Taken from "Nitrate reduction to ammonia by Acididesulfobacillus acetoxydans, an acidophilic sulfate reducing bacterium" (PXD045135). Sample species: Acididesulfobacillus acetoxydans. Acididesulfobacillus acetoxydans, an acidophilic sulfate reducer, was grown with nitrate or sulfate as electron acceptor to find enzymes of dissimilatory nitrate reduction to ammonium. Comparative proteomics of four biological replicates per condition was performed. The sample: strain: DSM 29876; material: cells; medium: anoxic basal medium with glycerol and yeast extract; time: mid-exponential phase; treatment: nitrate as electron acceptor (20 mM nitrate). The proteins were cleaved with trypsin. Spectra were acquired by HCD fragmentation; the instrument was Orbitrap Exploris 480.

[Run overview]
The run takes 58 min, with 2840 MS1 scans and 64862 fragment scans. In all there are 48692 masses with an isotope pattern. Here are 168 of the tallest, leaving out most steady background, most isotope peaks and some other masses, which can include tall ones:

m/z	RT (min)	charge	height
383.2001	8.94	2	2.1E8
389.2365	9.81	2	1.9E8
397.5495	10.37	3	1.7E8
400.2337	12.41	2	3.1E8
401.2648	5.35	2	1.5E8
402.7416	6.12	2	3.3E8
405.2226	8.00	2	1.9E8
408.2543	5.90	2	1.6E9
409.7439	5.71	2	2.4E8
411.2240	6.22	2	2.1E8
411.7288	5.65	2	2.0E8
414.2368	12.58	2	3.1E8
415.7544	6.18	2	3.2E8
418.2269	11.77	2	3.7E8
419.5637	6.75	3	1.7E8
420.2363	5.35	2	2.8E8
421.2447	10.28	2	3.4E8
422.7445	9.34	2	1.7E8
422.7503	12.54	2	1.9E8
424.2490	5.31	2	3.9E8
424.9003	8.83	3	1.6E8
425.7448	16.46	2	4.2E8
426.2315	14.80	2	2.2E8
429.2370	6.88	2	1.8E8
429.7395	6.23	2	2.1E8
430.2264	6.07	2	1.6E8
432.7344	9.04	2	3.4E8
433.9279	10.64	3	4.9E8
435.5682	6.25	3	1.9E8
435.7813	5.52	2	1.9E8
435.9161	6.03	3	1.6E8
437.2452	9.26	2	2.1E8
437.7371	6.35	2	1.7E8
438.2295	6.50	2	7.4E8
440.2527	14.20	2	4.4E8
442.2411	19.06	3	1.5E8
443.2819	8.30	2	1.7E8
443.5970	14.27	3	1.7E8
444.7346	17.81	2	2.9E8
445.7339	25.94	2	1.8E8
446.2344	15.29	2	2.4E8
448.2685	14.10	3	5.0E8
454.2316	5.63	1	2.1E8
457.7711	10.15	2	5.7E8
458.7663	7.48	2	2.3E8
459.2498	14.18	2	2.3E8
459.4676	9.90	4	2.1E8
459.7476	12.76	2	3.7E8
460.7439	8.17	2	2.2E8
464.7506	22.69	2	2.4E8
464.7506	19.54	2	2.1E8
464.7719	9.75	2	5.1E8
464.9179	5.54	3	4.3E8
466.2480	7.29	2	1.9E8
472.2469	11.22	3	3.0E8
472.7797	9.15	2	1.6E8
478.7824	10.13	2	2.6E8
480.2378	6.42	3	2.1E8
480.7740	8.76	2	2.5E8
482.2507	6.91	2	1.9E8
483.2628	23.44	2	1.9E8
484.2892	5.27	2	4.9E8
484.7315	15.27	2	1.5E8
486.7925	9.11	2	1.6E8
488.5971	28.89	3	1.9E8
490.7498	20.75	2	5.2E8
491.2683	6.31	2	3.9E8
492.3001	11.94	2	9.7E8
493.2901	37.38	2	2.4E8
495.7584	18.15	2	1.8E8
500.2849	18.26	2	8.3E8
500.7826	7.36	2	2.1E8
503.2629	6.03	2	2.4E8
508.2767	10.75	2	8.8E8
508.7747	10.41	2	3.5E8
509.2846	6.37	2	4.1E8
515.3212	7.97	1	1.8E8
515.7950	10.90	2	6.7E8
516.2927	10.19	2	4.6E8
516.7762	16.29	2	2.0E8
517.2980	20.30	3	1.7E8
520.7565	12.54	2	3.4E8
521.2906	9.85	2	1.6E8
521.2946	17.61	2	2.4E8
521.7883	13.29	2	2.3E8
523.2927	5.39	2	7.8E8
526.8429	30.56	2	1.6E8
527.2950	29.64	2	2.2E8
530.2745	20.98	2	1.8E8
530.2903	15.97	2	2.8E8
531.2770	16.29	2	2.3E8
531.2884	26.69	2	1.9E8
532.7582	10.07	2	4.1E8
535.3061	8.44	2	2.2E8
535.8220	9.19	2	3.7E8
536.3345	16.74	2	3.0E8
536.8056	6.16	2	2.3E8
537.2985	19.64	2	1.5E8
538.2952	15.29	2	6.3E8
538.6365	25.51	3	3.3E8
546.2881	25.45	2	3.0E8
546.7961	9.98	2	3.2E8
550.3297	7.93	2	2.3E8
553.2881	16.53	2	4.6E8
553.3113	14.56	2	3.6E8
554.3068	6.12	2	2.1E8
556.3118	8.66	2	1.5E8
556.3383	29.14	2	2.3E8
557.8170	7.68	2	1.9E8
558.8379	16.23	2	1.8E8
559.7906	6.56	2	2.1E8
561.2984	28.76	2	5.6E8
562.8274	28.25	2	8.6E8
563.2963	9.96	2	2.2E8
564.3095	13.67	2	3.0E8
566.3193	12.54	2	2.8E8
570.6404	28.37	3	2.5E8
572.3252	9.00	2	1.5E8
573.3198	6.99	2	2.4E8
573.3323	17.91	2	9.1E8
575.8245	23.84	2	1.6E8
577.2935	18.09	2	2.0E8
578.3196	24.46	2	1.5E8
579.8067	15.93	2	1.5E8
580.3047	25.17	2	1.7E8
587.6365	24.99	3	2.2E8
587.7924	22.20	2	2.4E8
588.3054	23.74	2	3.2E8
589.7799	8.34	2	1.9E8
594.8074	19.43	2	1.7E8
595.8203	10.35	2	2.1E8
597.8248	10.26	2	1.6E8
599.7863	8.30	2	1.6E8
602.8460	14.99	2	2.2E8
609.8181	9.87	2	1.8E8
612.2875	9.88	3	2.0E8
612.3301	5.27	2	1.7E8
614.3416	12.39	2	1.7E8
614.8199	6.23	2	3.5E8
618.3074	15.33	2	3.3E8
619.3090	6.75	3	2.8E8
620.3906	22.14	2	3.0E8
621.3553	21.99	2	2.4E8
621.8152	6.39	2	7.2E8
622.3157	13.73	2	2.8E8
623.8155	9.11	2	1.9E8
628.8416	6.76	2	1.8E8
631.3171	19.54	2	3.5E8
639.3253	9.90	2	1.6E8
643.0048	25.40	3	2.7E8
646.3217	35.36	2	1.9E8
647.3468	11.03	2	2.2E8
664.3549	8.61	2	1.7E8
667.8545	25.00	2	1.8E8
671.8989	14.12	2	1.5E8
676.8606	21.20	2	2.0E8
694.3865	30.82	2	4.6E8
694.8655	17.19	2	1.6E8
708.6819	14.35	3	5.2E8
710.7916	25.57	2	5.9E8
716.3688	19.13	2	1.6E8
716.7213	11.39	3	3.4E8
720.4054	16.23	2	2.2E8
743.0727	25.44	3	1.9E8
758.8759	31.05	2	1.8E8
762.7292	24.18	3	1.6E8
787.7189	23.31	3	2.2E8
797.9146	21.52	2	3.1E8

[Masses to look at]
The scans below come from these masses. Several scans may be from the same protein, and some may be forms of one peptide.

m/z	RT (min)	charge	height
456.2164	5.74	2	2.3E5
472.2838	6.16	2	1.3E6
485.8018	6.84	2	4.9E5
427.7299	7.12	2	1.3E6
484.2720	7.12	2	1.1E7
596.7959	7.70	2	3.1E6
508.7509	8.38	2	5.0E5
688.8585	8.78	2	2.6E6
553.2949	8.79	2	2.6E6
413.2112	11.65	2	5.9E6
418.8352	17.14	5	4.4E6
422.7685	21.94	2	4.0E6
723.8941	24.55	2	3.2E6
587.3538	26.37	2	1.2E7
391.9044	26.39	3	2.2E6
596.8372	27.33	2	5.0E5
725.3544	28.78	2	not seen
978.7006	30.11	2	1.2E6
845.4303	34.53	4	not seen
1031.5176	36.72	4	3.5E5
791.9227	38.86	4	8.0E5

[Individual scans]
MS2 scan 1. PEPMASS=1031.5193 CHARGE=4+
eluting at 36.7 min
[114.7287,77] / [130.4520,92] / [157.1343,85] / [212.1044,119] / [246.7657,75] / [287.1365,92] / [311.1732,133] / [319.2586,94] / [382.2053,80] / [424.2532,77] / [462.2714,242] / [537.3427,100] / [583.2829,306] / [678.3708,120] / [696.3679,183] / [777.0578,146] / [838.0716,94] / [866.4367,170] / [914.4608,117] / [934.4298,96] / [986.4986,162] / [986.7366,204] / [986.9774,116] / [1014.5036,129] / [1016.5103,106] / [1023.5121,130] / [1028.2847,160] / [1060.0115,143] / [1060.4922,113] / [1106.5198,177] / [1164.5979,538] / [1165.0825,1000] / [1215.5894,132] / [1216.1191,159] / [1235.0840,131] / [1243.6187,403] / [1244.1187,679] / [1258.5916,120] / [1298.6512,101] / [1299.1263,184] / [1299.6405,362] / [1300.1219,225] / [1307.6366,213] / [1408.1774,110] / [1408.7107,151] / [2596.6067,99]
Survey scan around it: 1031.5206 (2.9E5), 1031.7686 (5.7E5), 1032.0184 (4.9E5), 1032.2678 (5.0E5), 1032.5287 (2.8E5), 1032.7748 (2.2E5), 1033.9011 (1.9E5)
Shortlist:
1. ASNPNVILVDNGDSIQGTPLSYYYDKIDTKSEYPFAK (tentative, 60%)
From: Bacterial capsule synthesis protein PGA_cap YfkN (DEACI_0585, A0A8S0WNU7), if the peptide is right
Annotation: internal-QGT = 287.14, internal-PNV = 311.17, internal-PNVI = 424.25, y4 = 462.27, internal-PNVIL = 537.34, b6 = 583.28, b7 = 696.37, y21-NH3++ = 1235.08, y21++ = 1243.62, y21++ M+1 = 1244.12, y11 = 1298.65, y22-NH3++ = 1299.13, y22++ = 1307.64

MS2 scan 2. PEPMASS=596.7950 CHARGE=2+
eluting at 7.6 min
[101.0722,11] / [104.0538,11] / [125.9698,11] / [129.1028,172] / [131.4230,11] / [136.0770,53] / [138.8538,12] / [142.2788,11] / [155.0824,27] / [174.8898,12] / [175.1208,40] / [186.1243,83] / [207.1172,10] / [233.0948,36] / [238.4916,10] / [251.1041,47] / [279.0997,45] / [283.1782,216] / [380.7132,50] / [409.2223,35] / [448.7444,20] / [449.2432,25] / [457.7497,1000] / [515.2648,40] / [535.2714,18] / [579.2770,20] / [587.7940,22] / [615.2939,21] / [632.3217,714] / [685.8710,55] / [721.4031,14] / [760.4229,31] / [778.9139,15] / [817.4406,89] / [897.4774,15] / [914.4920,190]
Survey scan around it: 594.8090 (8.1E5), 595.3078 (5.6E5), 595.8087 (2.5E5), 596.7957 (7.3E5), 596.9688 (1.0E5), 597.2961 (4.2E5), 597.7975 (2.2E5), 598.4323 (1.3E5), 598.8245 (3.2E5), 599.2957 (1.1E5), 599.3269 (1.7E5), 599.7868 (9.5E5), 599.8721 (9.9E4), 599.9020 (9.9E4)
Shortlist:
1. YDPGKPTMQR (confident, 99%)
From: Bacterial capsule synthesis protein PGA_cap YfkN (DEACI_0585, A0A8S0WNU7)
Annotation: immonium Q = 101.07, immonium M = 104.05, immonium Y = 136.08, internal-PG = 155.08, y1 = 175.12, internal-GK = 186.12, a2 = 251.10, b2 = 279.10, internal-PGK = 283.18, y6++ = 380.71, y7++ = 409.22, y8-H2O++ = 448.74, y8-NH3++ = 449.24, y8++ = 457.75, y9++ = 515.26, y4 = 535.27, precursor-H2O++ = 587.79, y5-NH3 = 615.29, y5 = 632.32, y6 = 760.42, y7 = 817.44, y8-NH3 = 897.48, y8 = 914.49

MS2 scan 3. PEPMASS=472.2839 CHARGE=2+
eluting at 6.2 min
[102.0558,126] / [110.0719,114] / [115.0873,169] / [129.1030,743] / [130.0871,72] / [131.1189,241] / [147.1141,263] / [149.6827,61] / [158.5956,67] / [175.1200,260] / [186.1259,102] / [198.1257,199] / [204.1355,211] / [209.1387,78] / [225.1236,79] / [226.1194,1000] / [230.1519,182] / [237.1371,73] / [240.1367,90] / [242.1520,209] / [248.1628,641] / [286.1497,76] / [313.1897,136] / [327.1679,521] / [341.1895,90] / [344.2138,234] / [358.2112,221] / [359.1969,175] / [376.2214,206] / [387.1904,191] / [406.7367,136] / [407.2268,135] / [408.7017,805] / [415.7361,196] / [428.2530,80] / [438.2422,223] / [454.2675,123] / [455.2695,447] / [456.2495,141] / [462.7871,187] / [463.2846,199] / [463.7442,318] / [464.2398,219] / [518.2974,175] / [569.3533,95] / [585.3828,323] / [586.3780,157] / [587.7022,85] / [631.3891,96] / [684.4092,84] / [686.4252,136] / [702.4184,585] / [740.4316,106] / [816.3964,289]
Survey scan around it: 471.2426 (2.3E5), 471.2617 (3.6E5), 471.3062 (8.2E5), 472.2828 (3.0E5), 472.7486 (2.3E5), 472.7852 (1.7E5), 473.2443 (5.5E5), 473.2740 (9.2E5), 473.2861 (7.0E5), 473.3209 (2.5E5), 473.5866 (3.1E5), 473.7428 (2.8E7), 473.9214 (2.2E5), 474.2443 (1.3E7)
Shortlist:
1. LQAIKADGK (confident, 99%)
From: ROK family (DEACI_0043, A0A8S0VYJ7)
Annotation: y1-H2O = 129.10, y1-NH3 = 130.09, y1 = 147.11, y2-H2O = 186.13, y2 = 204.14, b2-NH3 = 225.12, b2 = 242.15, b3 = 313.19, y8-H2O++ = 406.74, y8-NH3++ = 407.23, internal-IKAD = 428.25, precursor-H2O++ = 463.28, y5 = 518.30, y6 = 631.39, y7-H2O = 684.41, y7 = 702.42, b7 = 740.43

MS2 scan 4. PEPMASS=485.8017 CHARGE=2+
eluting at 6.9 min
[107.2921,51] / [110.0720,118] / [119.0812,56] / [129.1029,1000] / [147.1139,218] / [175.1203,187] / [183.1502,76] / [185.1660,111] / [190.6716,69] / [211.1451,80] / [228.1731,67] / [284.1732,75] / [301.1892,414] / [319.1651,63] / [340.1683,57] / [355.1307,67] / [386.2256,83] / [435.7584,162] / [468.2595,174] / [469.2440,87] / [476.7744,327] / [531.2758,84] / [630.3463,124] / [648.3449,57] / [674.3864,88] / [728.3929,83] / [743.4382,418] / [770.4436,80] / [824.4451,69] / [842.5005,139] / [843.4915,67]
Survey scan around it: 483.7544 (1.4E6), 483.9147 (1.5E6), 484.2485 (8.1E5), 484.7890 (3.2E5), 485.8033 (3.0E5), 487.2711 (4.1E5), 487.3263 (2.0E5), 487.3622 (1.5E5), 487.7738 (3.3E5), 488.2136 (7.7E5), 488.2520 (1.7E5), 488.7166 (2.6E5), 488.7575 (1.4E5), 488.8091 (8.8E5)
Shortlist:
1. KVIVTEPGK (confident, 99%)
From: Bacterial capsule synthesis protein PGA_cap YfkN (DEACI_0585, A0A8S0WNU7)
Annotation: y1-H2O = 129.10, y1 = 147.11, b2-NH3 = 211.15, b2 = 228.17, y3 = 301.19, y5 = 531.28, y6 = 630.35, y7 = 743.44, y8 = 842.50

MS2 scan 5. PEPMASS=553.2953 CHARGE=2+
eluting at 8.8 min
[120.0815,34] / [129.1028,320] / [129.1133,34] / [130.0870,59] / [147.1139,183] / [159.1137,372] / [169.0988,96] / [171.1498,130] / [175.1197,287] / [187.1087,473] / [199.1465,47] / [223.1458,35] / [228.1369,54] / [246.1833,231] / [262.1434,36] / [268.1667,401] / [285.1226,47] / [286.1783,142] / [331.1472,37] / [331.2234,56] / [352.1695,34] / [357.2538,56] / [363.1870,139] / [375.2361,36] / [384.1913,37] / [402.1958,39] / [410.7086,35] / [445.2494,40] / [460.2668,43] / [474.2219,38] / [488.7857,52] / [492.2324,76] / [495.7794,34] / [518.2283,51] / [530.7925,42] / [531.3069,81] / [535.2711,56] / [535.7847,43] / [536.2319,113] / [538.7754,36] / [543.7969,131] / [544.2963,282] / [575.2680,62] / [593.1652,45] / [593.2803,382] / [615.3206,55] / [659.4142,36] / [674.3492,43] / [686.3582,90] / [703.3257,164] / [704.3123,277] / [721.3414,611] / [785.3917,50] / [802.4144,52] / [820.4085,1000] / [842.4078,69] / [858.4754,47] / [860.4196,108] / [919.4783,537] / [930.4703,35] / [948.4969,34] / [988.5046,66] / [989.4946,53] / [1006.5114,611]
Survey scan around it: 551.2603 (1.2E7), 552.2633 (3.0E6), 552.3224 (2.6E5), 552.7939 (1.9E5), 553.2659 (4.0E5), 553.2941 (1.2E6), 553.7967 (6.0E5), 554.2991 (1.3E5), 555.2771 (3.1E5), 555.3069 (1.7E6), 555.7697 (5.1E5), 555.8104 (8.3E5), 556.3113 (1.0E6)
Shortlist:
1. VSVVQTETDK (confident, 99%)
From: RNA-binding protein KhpA (khpA, A0A8S0WQL9)
Annotation: y1-H2O = 129.10, y1-NH3 = 130.09, y1 = 147.11, a2 = 159.11, b2-H2O = 169.10, internal-VV-CO = 171.15, b2 = 187.11, internal-VV = 199.15, internal-VQ = 228.14, y2 = 262.14, b3-H2O = 268.17, b3 = 286.18, y6-H2O++ = 352.17, y3 = 363.19, y7-NH3++ = 402.20, y7++ = 410.71, y4-H2O = 474.22, y4 = 492.23, y5-H2O = 575.27, y5 = 593.28, y6-H2O = 703.33, y6-NH3 = 704.31, y6 = 721.34, y7 = 820.41, y8 = 919.48, y9-H2O = 988.50, y9 = 1006.51

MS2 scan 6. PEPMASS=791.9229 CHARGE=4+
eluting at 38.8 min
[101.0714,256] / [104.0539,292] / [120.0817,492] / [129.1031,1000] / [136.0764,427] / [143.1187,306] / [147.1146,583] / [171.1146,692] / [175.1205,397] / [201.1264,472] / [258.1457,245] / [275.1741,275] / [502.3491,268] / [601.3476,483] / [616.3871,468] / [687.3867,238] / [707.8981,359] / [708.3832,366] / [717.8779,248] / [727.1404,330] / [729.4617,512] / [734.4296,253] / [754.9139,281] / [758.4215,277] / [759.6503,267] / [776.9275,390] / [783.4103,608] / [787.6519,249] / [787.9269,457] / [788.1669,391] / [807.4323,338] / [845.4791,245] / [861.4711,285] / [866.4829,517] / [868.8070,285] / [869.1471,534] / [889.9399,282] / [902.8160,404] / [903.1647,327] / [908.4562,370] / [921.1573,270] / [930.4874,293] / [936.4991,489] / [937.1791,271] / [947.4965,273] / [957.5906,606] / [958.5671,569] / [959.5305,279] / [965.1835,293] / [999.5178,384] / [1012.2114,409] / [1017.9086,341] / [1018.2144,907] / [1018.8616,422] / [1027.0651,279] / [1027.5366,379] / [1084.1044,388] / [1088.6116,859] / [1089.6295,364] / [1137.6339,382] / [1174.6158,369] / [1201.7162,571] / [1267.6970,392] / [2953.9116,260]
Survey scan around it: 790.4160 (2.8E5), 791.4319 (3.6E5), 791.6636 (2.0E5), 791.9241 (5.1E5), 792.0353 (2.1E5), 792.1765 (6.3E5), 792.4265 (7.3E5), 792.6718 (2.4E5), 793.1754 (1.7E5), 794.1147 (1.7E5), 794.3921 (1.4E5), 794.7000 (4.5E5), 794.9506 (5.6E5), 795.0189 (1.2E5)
Shortlist:
1. IGTSTGDFLGDKQLTQETALMDLINKVQK (fairly confident, 90%)
From: Bacterial capsule synthesis protein PGA_cap YfkN (DEACI_0585, A0A8S0WNU7)
Annotation: immonium Q = 101.07, immonium M = 104.05, immonium F = 120.08, y1-H2O = 129.10, a2 = 143.12, y1 = 147.11, b2 = 171.11, y2-NH3 = 258.15, y2 = 275.17, y4 = 502.35, y10++ = 601.35, y5 = 616.39, b14-H2O++ = 708.38, y6 = 729.46, y20+++ = 758.42, y14-NH3++ = 807.43, y15++ = 866.48, y8 = 957.59, y26+++ = 965.18, y9 = 1088.61, y10 = 1201.72

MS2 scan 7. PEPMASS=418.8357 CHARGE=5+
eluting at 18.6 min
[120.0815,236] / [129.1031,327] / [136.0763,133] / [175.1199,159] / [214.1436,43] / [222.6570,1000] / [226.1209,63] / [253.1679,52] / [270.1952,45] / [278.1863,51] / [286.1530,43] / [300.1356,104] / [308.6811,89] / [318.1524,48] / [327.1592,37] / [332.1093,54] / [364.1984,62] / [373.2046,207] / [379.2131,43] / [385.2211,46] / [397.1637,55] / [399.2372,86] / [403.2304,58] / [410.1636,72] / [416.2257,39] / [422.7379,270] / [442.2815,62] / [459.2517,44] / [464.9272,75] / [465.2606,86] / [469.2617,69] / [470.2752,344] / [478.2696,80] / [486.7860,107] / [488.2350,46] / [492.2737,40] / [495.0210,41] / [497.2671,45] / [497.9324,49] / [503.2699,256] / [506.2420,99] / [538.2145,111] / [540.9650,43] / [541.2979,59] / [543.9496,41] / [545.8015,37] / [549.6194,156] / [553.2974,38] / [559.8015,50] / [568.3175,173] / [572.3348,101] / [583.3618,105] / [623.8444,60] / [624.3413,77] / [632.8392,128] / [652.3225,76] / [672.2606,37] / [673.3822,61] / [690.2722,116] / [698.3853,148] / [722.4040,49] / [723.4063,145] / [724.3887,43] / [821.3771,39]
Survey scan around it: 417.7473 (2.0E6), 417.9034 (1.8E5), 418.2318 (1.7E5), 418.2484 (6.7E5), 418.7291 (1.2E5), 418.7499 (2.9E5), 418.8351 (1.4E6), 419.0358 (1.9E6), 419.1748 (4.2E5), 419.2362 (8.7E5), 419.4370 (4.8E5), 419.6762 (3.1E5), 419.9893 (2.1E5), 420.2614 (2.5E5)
Shortlist: unidentified

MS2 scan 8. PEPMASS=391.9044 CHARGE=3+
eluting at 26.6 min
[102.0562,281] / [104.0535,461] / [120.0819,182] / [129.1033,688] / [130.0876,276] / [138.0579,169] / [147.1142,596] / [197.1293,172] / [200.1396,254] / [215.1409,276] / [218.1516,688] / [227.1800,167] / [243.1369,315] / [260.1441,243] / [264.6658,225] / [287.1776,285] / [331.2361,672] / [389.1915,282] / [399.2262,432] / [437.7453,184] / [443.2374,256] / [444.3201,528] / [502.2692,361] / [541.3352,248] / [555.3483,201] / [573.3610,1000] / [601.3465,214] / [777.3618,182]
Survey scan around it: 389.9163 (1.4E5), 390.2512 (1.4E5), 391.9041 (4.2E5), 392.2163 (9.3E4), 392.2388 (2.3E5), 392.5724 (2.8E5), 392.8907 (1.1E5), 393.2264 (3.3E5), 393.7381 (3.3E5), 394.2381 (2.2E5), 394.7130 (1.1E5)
Shortlist:
1. MKELVELLAK (confident, 99%)
From: RNA-binding protein KhpA (khpA, A0A8S0WQL9)
Annotation: immonium E = 102.06, immonium M = 104.05, y1-H2O = 129.10, y1-NH3 = 130.09, y1 = 147.11, y2-H2O = 200.14, internal-EL-CO = 215.14, y2 = 218.15, internal-EL = 243.14, b2 = 260.14, y3 = 331.24, b3 = 389.19, y4 = 444.32, b4 = 502.27, y5-H2O = 555.35, y5 = 573.36, b5 = 601.35

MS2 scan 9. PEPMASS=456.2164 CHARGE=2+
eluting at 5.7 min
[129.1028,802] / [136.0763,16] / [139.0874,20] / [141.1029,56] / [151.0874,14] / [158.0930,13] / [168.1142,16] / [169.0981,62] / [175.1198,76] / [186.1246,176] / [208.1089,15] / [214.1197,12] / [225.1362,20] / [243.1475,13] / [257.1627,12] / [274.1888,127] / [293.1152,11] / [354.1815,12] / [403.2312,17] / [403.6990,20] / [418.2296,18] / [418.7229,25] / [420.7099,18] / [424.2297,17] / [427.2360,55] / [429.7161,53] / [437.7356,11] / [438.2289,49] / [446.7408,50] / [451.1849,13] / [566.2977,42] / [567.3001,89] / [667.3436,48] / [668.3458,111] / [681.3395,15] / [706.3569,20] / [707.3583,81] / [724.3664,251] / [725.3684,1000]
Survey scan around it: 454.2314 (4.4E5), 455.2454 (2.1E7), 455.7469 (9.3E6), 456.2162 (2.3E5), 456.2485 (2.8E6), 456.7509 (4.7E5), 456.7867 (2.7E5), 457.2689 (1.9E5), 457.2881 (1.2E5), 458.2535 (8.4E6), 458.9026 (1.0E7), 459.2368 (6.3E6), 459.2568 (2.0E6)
Shortlist: unidentified

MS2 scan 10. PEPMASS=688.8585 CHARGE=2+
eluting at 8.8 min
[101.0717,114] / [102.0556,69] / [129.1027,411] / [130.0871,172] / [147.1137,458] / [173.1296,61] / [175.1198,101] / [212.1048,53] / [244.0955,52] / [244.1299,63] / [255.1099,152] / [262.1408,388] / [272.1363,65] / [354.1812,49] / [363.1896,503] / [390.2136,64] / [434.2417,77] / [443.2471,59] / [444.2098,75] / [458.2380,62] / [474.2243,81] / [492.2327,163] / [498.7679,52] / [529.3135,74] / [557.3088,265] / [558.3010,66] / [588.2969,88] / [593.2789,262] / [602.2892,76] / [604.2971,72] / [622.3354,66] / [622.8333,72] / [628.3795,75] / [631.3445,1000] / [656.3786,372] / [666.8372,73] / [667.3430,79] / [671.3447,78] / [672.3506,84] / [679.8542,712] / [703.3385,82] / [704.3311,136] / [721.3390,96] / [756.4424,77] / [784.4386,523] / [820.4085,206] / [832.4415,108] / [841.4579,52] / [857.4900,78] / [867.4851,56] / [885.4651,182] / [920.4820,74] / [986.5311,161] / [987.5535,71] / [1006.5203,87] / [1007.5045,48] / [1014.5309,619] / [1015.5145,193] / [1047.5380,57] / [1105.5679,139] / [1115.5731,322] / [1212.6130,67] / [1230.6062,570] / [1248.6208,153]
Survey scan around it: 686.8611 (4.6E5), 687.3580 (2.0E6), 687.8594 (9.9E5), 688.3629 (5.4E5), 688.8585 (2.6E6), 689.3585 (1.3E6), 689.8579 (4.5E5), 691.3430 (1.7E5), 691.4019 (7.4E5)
Compared with scan 5, this peptide measures about 271.13 Da heavier. Shared peaks include that scan's y1, y2, y3, y4, y5, y6, y7 and y9. Shifted by that mass: that scan's b2 to 458.24 (b4 here), b3 to 557.31 (b5 here).
Shortlist:
1. DRVSVVQTETDK (confident, 99%)
From: RNA-binding protein KhpA (khpA, A0A8S0WQL9)
Annotation: immonium Q = 101.07, immonium E = 102.06, y1-H2O = 129.10, y1-NH3 = 130.09, y1 = 147.11, y2-H2O = 244.13, b2-NH3 = 255.11, y2 = 262.14, b2 = 272.14, b3-NH3 = 354.18, y3 = 363.19, b8-H2O++ = 434.24, b8++ = 443.25, b4 = 458.24, y4-H2O = 474.22, y4 = 492.23, b9-H2O++ = 498.77, a5 = 529.31, b5 = 557.31, y5 = 593.28, y11-H2O++ = 622.34, y11-NH3++ = 622.83, a6 = 628.38, y11++ = 631.34, b6 = 656.38, precursor-H2O++ = 679.85, y6-H2O = 703.34, y6 = 721.34, a7 = 756.44, b7 = 784.44, y7 = 820.41, b8-H2O = 867.49, a9 = 986.53, y9 = 1006.52, b9 = 1014.53, y10 = 1105.57, b10 = 1115.57, b11 = 1230.61

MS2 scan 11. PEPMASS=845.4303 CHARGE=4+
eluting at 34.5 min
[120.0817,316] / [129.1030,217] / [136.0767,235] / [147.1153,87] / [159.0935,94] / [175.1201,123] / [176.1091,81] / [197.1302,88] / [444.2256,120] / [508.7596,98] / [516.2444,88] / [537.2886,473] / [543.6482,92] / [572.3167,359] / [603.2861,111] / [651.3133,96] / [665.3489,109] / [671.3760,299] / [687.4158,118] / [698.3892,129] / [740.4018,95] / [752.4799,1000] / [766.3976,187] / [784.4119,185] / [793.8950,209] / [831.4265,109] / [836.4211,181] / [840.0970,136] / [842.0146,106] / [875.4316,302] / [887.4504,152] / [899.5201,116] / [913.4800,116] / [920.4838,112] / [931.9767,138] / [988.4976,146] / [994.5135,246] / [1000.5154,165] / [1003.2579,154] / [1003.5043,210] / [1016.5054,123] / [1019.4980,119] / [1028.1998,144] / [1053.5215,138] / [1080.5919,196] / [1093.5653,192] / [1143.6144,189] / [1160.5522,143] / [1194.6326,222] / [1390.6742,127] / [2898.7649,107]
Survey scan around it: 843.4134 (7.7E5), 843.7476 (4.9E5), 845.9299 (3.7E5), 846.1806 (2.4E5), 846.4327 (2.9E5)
Shortlist:
1. DKTLNVPDYNLDQLYGATYTVDLTQPAGHR (fairly confident, 90%)
From: Bacterial capsule synthesis protein PGA_cap YfkN (DEACI_0585, A0A8S0WNU7)
Annotation: immonium Y = 136.08, y1 = 175.12, y5 = 537.29, y6 = 665.35, b6 = 671.38, y7 = 766.40, y15++ = 793.90, y16++ = 875.43, y17++ = 931.98, y9 = 994.51, y19++ = 1053.52, y10 = 1093.57, b10 = 1160.55, y11 = 1194.63

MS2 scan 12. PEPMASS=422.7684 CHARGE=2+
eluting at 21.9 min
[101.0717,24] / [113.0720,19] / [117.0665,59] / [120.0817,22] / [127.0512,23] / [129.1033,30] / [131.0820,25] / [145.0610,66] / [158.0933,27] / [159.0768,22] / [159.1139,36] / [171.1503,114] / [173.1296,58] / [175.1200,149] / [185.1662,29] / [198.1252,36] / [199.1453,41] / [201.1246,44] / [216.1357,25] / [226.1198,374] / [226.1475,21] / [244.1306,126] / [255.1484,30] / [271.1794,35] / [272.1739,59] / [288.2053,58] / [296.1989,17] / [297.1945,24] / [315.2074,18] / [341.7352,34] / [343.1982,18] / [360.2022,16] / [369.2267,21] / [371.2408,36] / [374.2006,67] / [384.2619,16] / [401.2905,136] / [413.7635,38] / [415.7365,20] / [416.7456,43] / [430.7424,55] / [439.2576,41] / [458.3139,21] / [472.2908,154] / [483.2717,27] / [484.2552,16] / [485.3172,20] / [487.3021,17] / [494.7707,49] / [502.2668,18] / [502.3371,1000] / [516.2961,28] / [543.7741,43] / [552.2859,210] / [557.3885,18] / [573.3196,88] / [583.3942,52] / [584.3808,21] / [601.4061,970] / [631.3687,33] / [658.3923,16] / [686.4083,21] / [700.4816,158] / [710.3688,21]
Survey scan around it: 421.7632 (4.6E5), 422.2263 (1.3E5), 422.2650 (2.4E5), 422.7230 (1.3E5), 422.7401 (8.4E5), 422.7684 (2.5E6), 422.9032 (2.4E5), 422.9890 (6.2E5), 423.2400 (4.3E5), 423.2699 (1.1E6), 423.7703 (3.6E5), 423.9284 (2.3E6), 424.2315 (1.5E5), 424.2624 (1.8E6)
Shortlist:
1. GSVVTLLR (confident, 99%)
From: Bacterial capsule synthesis protein PGA_cap YfkN (DEACI_0585, A0A8S0WNU7)
Annotation: a2 = 117.07, b2-H2O = 127.05, b2 = 145.06, y1-NH3 = 158.09, internal-VV-CO = 171.15, internal-VT-CO = 173.13, y1 = 175.12, internal-VV = 199.15, internal-VT = 201.12, a3 = 216.14, b3-H2O = 226.12, b3 = 244.13, y2-NH3 = 271.18, y2 = 288.21, a4 = 315.21, y6-H2O++ = 341.74, b4 = 343.20, y3-NH3 = 384.26, y3 = 401.29, precursor-H2O++ = 413.76, y4-NH3 = 485.32, y4 = 502.34, y5-H2O = 583.39, y5-NH3 = 584.38, y5 = 601.41, y6 = 700.48

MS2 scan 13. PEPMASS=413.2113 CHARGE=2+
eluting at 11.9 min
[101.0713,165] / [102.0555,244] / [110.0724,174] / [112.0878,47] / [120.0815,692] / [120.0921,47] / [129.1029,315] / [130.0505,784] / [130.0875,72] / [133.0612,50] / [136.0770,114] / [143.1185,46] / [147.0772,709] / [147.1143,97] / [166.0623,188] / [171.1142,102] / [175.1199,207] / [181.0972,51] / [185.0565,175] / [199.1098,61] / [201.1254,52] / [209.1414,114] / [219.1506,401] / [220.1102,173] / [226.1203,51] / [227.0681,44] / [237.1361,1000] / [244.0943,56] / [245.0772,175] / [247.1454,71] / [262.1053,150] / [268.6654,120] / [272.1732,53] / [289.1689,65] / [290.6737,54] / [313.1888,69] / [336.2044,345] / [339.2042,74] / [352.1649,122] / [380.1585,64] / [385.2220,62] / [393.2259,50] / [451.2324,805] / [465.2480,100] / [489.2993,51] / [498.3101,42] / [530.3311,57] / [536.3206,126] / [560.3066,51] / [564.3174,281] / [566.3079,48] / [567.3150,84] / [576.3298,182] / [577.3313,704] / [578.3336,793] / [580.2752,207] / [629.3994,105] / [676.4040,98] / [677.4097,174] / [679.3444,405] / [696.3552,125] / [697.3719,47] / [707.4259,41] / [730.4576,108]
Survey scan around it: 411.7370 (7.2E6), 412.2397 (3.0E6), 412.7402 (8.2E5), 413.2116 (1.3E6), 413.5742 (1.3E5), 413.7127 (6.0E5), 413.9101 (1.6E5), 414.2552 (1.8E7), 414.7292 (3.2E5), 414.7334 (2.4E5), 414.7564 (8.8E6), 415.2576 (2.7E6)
Shortlist:
1. VHVDIDQ (fairly confident, 95%)
From: RNA-binding protein KhpA (khpA, A0A8S0WQL9)
Annotation: immonium Q = 101.07, immonium H = 110.07, y1-NH3 = 130.05, y1 = 147.08, a2 = 209.14, b4++ = 226.12, b2 = 237.14, y2-H2O = 244.09, y2-NH3 = 245.08, y2 = 262.11, b3 = 336.20, internal-HVD = 352.16, b4 = 451.23, internal-HVDI = 465.25, a5 = 536.32, b5 = 564.32, b6 = 679.34

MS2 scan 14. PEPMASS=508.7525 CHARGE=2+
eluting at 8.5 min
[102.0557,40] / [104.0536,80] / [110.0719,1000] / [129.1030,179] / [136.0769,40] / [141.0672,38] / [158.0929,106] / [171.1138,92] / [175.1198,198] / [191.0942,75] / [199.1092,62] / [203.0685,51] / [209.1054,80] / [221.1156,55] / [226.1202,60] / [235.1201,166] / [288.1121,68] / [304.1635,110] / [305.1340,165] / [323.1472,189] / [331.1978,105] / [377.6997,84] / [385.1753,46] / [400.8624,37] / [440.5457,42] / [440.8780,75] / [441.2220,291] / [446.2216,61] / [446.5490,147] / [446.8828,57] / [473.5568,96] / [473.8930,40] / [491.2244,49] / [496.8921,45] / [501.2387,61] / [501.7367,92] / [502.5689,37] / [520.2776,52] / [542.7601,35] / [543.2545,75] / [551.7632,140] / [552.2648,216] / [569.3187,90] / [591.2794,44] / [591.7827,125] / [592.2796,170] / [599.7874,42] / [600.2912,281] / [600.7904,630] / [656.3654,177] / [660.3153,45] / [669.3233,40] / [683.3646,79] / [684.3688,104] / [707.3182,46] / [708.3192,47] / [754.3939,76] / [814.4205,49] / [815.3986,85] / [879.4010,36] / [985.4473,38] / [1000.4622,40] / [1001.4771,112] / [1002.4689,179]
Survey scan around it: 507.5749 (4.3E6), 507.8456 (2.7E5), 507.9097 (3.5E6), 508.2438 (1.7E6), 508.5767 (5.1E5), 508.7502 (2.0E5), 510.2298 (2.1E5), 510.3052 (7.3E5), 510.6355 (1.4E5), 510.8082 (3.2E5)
Shortlist:
1. SDGTPIDPSK (fairly confident, 90%)
From: Bacterial capsule synthesis protein PGA_cap YfkN (DEACI_0585, A0A8S0WNU7)
Annotation: y1-H2O = 129.10, b2 = 203.07, y3 = 331.20, y4 = 446.22, y6 = 656.37, y8 = 814.42

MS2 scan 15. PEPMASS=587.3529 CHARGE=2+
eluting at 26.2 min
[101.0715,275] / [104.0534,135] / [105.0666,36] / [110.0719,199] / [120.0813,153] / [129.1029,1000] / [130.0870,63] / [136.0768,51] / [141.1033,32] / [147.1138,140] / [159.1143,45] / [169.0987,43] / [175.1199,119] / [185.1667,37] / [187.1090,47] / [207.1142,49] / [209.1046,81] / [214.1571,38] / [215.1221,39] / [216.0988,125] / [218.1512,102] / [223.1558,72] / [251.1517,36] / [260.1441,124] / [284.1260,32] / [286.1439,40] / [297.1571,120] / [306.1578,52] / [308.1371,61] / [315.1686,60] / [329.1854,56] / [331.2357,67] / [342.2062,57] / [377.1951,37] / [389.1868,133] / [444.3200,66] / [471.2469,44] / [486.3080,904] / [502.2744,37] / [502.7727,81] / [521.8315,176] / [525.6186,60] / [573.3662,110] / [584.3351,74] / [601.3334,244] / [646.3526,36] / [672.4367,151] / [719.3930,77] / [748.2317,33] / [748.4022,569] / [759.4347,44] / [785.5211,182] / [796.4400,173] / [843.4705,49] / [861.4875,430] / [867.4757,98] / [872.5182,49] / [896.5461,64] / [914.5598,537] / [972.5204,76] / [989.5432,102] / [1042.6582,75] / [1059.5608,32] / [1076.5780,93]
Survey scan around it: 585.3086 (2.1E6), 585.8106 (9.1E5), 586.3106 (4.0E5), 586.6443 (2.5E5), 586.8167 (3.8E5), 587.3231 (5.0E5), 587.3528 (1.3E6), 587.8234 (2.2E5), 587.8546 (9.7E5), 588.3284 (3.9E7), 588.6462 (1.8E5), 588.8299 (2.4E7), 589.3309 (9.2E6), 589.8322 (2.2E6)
The same neutral mass as scan 8, at another charge and at about the same time. The peaks in common include that scan's b2, b3, b4, y1, y2, y3, y4 and y5.
Shortlist:
1. MKELVELLAK (confident, 99%)
From: RNA-binding protein KhpA (khpA, A0A8S0WQL9)
Annotation: immonium M = 104.05, y1-H2O = 129.10, y1-NH3 = 130.09, y1 = 147.11, y2 = 218.15, b2 = 260.14, y3 = 331.24, internal-ELV = 342.21, b3 = 389.19, y4 = 444.32, internal-ELVE = 471.25, b4 = 502.27, y9++ = 521.83, y5 = 573.37, y6 = 672.44, y7 = 785.52, b7 = 843.47, y8-H2O = 896.55, y8 = 914.56, y9 = 1042.66
Likely interfering peptide: VSQLFDPTLR/2 at m/z 588.33, with y1 = 175.12, b2 = 187.11, b3 = 315.17, y4 = 486.31, y5 = 601.33, y6 = 748.40, y7 = 861.49, y8 = 989.54, y9 = 1076.58

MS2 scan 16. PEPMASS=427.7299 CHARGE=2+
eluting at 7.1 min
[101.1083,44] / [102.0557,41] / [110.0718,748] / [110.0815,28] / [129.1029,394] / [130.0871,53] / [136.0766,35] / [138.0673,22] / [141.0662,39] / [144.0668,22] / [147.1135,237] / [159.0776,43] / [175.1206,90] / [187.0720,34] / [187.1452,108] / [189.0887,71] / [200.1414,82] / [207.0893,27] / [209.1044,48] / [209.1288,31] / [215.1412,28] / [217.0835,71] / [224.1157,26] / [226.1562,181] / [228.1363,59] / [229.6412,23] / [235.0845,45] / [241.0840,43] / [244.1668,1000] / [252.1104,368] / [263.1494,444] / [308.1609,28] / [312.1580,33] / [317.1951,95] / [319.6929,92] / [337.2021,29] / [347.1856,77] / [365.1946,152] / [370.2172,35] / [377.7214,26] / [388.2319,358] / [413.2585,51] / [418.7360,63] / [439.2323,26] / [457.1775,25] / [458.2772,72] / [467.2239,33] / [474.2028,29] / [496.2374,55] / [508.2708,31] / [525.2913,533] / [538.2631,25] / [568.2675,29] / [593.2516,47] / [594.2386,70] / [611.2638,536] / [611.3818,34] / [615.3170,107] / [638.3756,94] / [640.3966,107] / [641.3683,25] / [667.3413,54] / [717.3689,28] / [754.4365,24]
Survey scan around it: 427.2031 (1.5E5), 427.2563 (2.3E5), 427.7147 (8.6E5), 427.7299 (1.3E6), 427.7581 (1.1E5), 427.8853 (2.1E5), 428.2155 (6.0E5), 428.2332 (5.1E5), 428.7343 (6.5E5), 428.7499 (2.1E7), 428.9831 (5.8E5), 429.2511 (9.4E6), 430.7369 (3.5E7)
Shortlist:
1. DTIHAAAR (confident, 99%)
From: NADPH-dependent FMN reductase (DEACI_0881, A0A8S0W6Y0)
Annotation: immonium H = 110.07, y1 = 175.12, a2 = 189.09, b2 = 217.08, y5++ = 263.15, b3-H2O = 312.16, y3 = 317.20, y6++ = 319.69, y7++ = 370.22, y4 = 388.23, a4 = 439.23, b4 = 467.22, y5-NH3 = 508.27, y5 = 525.29, b5 = 538.26, y6 = 638.38

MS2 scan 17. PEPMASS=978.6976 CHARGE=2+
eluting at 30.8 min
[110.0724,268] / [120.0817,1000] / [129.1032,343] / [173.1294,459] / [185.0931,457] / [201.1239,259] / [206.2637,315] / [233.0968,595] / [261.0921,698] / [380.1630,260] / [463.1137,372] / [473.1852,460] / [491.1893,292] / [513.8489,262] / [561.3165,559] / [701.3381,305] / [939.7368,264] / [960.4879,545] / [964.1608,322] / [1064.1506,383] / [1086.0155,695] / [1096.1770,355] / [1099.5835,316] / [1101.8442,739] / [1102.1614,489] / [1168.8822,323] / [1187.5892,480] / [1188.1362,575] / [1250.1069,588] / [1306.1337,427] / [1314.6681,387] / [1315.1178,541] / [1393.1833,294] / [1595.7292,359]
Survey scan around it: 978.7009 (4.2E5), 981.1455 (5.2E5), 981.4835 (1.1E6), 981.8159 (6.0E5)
Shortlist: no peptide assigned

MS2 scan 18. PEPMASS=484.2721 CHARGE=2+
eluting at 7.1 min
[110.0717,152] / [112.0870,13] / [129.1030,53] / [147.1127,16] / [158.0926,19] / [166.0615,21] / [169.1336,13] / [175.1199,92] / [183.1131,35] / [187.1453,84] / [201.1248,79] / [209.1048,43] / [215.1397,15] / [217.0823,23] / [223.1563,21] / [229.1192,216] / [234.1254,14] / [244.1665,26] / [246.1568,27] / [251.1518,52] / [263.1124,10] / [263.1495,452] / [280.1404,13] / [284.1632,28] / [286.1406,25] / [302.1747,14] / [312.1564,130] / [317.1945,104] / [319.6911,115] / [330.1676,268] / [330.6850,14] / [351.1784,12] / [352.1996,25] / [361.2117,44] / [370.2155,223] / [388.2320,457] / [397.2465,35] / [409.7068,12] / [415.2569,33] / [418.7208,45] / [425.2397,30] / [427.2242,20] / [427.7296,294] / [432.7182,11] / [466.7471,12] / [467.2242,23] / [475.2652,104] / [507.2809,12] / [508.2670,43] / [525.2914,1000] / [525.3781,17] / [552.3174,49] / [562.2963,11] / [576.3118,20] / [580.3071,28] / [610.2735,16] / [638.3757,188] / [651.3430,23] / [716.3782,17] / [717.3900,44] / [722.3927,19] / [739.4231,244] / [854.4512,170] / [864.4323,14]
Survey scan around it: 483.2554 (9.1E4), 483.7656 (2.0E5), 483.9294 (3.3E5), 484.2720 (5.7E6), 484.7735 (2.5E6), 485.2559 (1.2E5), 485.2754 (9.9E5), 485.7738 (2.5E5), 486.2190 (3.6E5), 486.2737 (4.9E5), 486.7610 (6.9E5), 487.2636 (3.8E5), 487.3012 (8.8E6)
Relative to scan 16, this peptide measures about 113.08 Da heavier. The two peak together, so the shorter may have broken off the longer in the ion source. Recurring here: that scan's y1, y3, y4, y5, y5++, y6, y6++ and y7++. Moved by the same mass: that scan's b2 to 330.17 (b3 here), b4 to 580.31 (b5 here), b5 to 651.34 (b6 here).
Shortlist:
1. LDTIHAAAR (confident, 99%)
From: NADPH-dependent FMN reductase (DEACI_0881, A0A8S0W6Y0)
Annotation: immonium H = 110.07, immonium R-NH3 = 112.09, y1-NH3 = 158.09, y1 = 175.12, internal-TI-CO = 187.15, a2 = 201.12, internal-HA = 209.10, internal-TI = 215.14, internal-DT = 217.08, internal-IH-CO = 223.16, b2 = 229.12, y2 = 246.16, internal-IH = 251.15, y5++ = 263.15, internal-HAA = 280.14, a3 = 302.17, b3-H2O = 312.16, y3 = 317.19, y6++ = 319.69, b3 = 330.17, internal-HAAA = 351.18, internal-TIH = 352.20, y7-H2O++ = 361.21, y7++ = 370.22, y4 = 388.23, y8-H2O++ = 418.72, b4-H2O = 425.24, y8++ = 427.73, internal-DTIH = 467.22, precursor-H2O++ = 475.27, y5-NH3 = 508.27, y5 = 525.29, a5 = 552.32, b5-H2O = 562.30, b5 = 580.31, y6 = 638.38, b6 = 651.34, b7 = 722.39, y7 = 739.42, y8 = 854.45

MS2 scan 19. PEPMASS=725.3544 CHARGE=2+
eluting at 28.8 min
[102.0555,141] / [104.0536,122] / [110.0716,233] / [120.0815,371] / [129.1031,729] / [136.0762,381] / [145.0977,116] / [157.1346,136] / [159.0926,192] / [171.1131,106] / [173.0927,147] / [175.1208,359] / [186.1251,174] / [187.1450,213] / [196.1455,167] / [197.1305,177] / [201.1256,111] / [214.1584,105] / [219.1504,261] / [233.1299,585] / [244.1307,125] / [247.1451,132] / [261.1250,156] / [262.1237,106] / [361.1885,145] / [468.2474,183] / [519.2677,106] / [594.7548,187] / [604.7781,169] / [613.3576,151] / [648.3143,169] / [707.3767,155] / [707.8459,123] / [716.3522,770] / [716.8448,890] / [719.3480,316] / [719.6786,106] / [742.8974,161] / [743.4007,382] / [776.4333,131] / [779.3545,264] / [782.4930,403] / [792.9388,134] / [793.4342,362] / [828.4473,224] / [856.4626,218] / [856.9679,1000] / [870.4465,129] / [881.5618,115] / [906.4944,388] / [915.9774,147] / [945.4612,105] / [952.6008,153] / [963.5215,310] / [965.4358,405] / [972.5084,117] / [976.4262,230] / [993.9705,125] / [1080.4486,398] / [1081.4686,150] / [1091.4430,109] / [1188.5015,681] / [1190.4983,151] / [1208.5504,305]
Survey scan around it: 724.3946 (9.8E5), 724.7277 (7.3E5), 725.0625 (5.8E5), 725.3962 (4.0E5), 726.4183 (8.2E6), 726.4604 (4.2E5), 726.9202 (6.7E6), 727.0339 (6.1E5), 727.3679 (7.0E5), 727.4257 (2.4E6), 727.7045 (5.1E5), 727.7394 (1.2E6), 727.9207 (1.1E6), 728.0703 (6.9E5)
Shortlist:
1. QLKDWMEWSAR (confident, 99%)
From: Bacterial capsule synthesis protein PGA_cap YfkN (DEACI_0585, A0A8S0WNU7)
Annotation: immonium E = 102.06, immonium M = 104.05, immonium W = 159.09, y1 = 175.12, a2 = 214.16, b4-NH3 = 468.25, y4 = 519.27, y9++ = 604.78, y5 = 648.31, precursor-H2O++ = 716.35, precursor-NH3++ = 716.84, y6 = 779.35, y7 = 965.44, y8 = 1080.45, y9 = 1208.55

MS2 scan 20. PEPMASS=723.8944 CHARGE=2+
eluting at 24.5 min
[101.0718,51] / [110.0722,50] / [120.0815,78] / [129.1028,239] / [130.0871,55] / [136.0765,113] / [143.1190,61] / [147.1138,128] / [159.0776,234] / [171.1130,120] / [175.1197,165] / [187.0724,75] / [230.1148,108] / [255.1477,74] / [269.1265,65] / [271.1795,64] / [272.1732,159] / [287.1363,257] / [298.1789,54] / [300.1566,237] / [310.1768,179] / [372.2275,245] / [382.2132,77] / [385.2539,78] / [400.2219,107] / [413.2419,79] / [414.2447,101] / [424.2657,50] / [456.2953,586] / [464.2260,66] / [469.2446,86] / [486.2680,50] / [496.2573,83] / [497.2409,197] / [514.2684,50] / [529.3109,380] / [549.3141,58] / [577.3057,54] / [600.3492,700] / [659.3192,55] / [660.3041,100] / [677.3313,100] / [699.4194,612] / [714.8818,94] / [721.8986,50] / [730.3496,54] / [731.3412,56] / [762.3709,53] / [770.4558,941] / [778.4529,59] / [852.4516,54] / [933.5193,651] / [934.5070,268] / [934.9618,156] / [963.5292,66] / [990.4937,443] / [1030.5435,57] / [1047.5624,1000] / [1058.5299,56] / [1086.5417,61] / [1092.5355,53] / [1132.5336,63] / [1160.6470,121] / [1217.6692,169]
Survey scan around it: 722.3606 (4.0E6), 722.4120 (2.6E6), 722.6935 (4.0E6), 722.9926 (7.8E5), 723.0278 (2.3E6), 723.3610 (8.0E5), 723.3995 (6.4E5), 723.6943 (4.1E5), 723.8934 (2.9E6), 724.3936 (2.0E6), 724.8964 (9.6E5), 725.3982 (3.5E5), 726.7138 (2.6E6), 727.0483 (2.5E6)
Shortlist:
1. TGAGLNYAVAGSLPR (confident, 99%)
From: Bacterial capsule synthesis protein PGA_cap YfkN (DEACI_0585, A0A8S0WNU7)
Annotation: immonium Y = 136.08, internal-GL-CO = 143.12, b2 = 159.08, internal-GL = 171.11, y1 = 175.12, b3 = 230.11, y2-NH3 = 255.15, b4-H2O = 269.13, y2 = 272.17, b4 = 287.14, internal-SLP = 298.18, a5 = 372.23, b5-H2O = 382.21, y3 = 385.25, b5 = 400.22, a6 = 486.27, b6-H2O = 496.26, b6-NH3 = 497.24, b6 = 514.27, y5 = 529.31, y6 = 600.35, b7-H2O = 659.32, b7-NH3 = 660.30, b7 = 677.33, y7 = 699.42, precursor-H2O++ = 714.88, b8-H2O = 730.35, b8-NH3 = 731.34, y8 = 770.46, y9 = 933.52, y10-NH3 = 1030.54, y10 = 1047.56, y11 = 1160.65, y12 = 1217.67

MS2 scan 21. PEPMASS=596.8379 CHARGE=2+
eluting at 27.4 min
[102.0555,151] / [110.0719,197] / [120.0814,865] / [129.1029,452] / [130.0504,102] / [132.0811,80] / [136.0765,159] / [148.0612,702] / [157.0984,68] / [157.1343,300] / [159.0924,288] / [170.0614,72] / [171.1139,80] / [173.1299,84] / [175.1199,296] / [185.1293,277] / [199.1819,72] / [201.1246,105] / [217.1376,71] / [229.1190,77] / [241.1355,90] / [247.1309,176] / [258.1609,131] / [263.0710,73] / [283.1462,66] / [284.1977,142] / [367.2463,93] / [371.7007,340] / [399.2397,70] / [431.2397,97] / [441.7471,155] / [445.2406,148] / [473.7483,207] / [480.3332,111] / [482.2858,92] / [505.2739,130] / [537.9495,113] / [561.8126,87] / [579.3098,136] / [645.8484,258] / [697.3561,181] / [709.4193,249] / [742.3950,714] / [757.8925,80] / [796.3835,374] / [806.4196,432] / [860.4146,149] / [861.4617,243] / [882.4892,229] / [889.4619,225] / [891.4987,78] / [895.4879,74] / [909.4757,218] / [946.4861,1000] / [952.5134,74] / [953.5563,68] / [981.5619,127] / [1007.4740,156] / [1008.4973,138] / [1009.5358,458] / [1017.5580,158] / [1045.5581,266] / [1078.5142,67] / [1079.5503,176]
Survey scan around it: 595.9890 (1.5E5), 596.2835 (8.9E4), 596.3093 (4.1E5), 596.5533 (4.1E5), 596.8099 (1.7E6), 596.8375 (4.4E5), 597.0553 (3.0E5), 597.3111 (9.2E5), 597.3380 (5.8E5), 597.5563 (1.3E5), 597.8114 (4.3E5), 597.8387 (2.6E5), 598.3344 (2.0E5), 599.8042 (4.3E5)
Shortlist:
1. LGLLSASQFEK (tentative, 40%)
From: Uncharacterized protein (DEACI_0466, A0A8S0Y2Y2), if the peptide is right
Annotation: immonium E = 102.06, immonium F = 120.08, y1-H2O = 129.10, b2 = 171.11, b3 = 284.20, y7 = 796.38, y8 = 909.48
Likely interfering peptide: RPIIDM(+15.99)FGVE/2 at m/z 596.81, with y1 = 148.06, y2 = 247.13, b3 = 367.25, b4 = 480.33, b6 = 742.40, b7 = 889.46, b8 = 946.49

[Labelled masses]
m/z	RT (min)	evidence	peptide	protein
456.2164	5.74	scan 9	not assigned	-
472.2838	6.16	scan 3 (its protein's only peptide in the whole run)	LQAIKADGK	ROK family (A0A8S0VYJ7) (rests on one peptide)
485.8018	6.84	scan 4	KVIVTEPGK	Bacterial capsule synthesis protein PGA_cap YfkN (A0A8S0WNU7)
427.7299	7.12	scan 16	DTIHAAAR	NADPH-dependent FMN reductase (A0A8S0W6Y0)
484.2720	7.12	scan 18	LDTIHAAAR	NADPH-dependent FMN reductase (A0A8S0W6Y0)
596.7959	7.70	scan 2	YDPGKPTMQR	Bacterial capsule synthesis protein PGA_cap YfkN (A0A8S0WNU7)
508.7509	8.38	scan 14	SDGTPIDPSK	Bacterial capsule synthesis protein PGA_cap YfkN (A0A8S0WNU7)
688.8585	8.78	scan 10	DRVSVVQTETDK	khpA
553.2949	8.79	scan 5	VSVVQTETDK	khpA
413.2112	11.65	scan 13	VHVDIDQ	khpA
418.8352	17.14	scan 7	not assigned	-
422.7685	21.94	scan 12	GSVVTLLR	Bacterial capsule synthesis protein PGA_cap YfkN (A0A8S0WNU7)
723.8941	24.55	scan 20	TGAGLNYAVAGSLPR	Bacterial capsule synthesis protein PGA_cap YfkN (A0A8S0WNU7)
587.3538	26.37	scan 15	MKELVELLAK	khpA
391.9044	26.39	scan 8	MKELVELLAK	khpA
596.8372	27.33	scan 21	LGLLSASQFEK (only a guess)	Uncharacterized protein (A0A8S0Y2Y2), if the peptide is right
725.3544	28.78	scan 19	QLKDWMEWSAR	Bacterial capsule synthesis protein PGA_cap YfkN (A0A8S0WNU7)
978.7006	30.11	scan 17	not assigned	-
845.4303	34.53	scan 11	DKTLNVPDYNLDQLYGATYTVDLTQPAGHR	Bacterial capsule synthesis protein PGA_cap YfkN (A0A8S0WNU7)
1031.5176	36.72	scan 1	ASNPNVILVDNGDSIQGTPLSYYYDKIDTKSEYPFAK (uncertain)	Bacterial capsule synthesis protein PGA_cap YfkN (A0A8S0WNU7), if the peptide is right
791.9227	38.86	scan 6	IGTSTGDFLGDKQLTQETALMDLINKVQK	Bacterial capsule synthesis protein PGA_cap YfkN (A0A8S0WNU7)

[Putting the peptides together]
- Scans 2, 4, 6, 11, 12, 14, 19 and 20: 8 peptides of Bacterial capsule synthesis protein PGA_cap YfkN (DEACI_0585, A0A8S0WNU7). These scans cover residues 456-465, 472-481, 788-796, 857-885, 933-943, 958-987 and 1105-1127 of its 1217 residues. Scan 1 may belong here too.
- Scans 5, 8, 10, 13 and 15: 4 peptides of RNA-binding protein KhpA (khpA, A0A8S0WQL9). These scans cover residues 1-10, 17-28 and 70-76 of its 76 residues.
- Scans 16 and 18: 2 peptides of NADPH-dependent FMN reductase (DEACI_0881, A0A8S0W6Y0). These scans cover residues 168-176 of its 185 residues.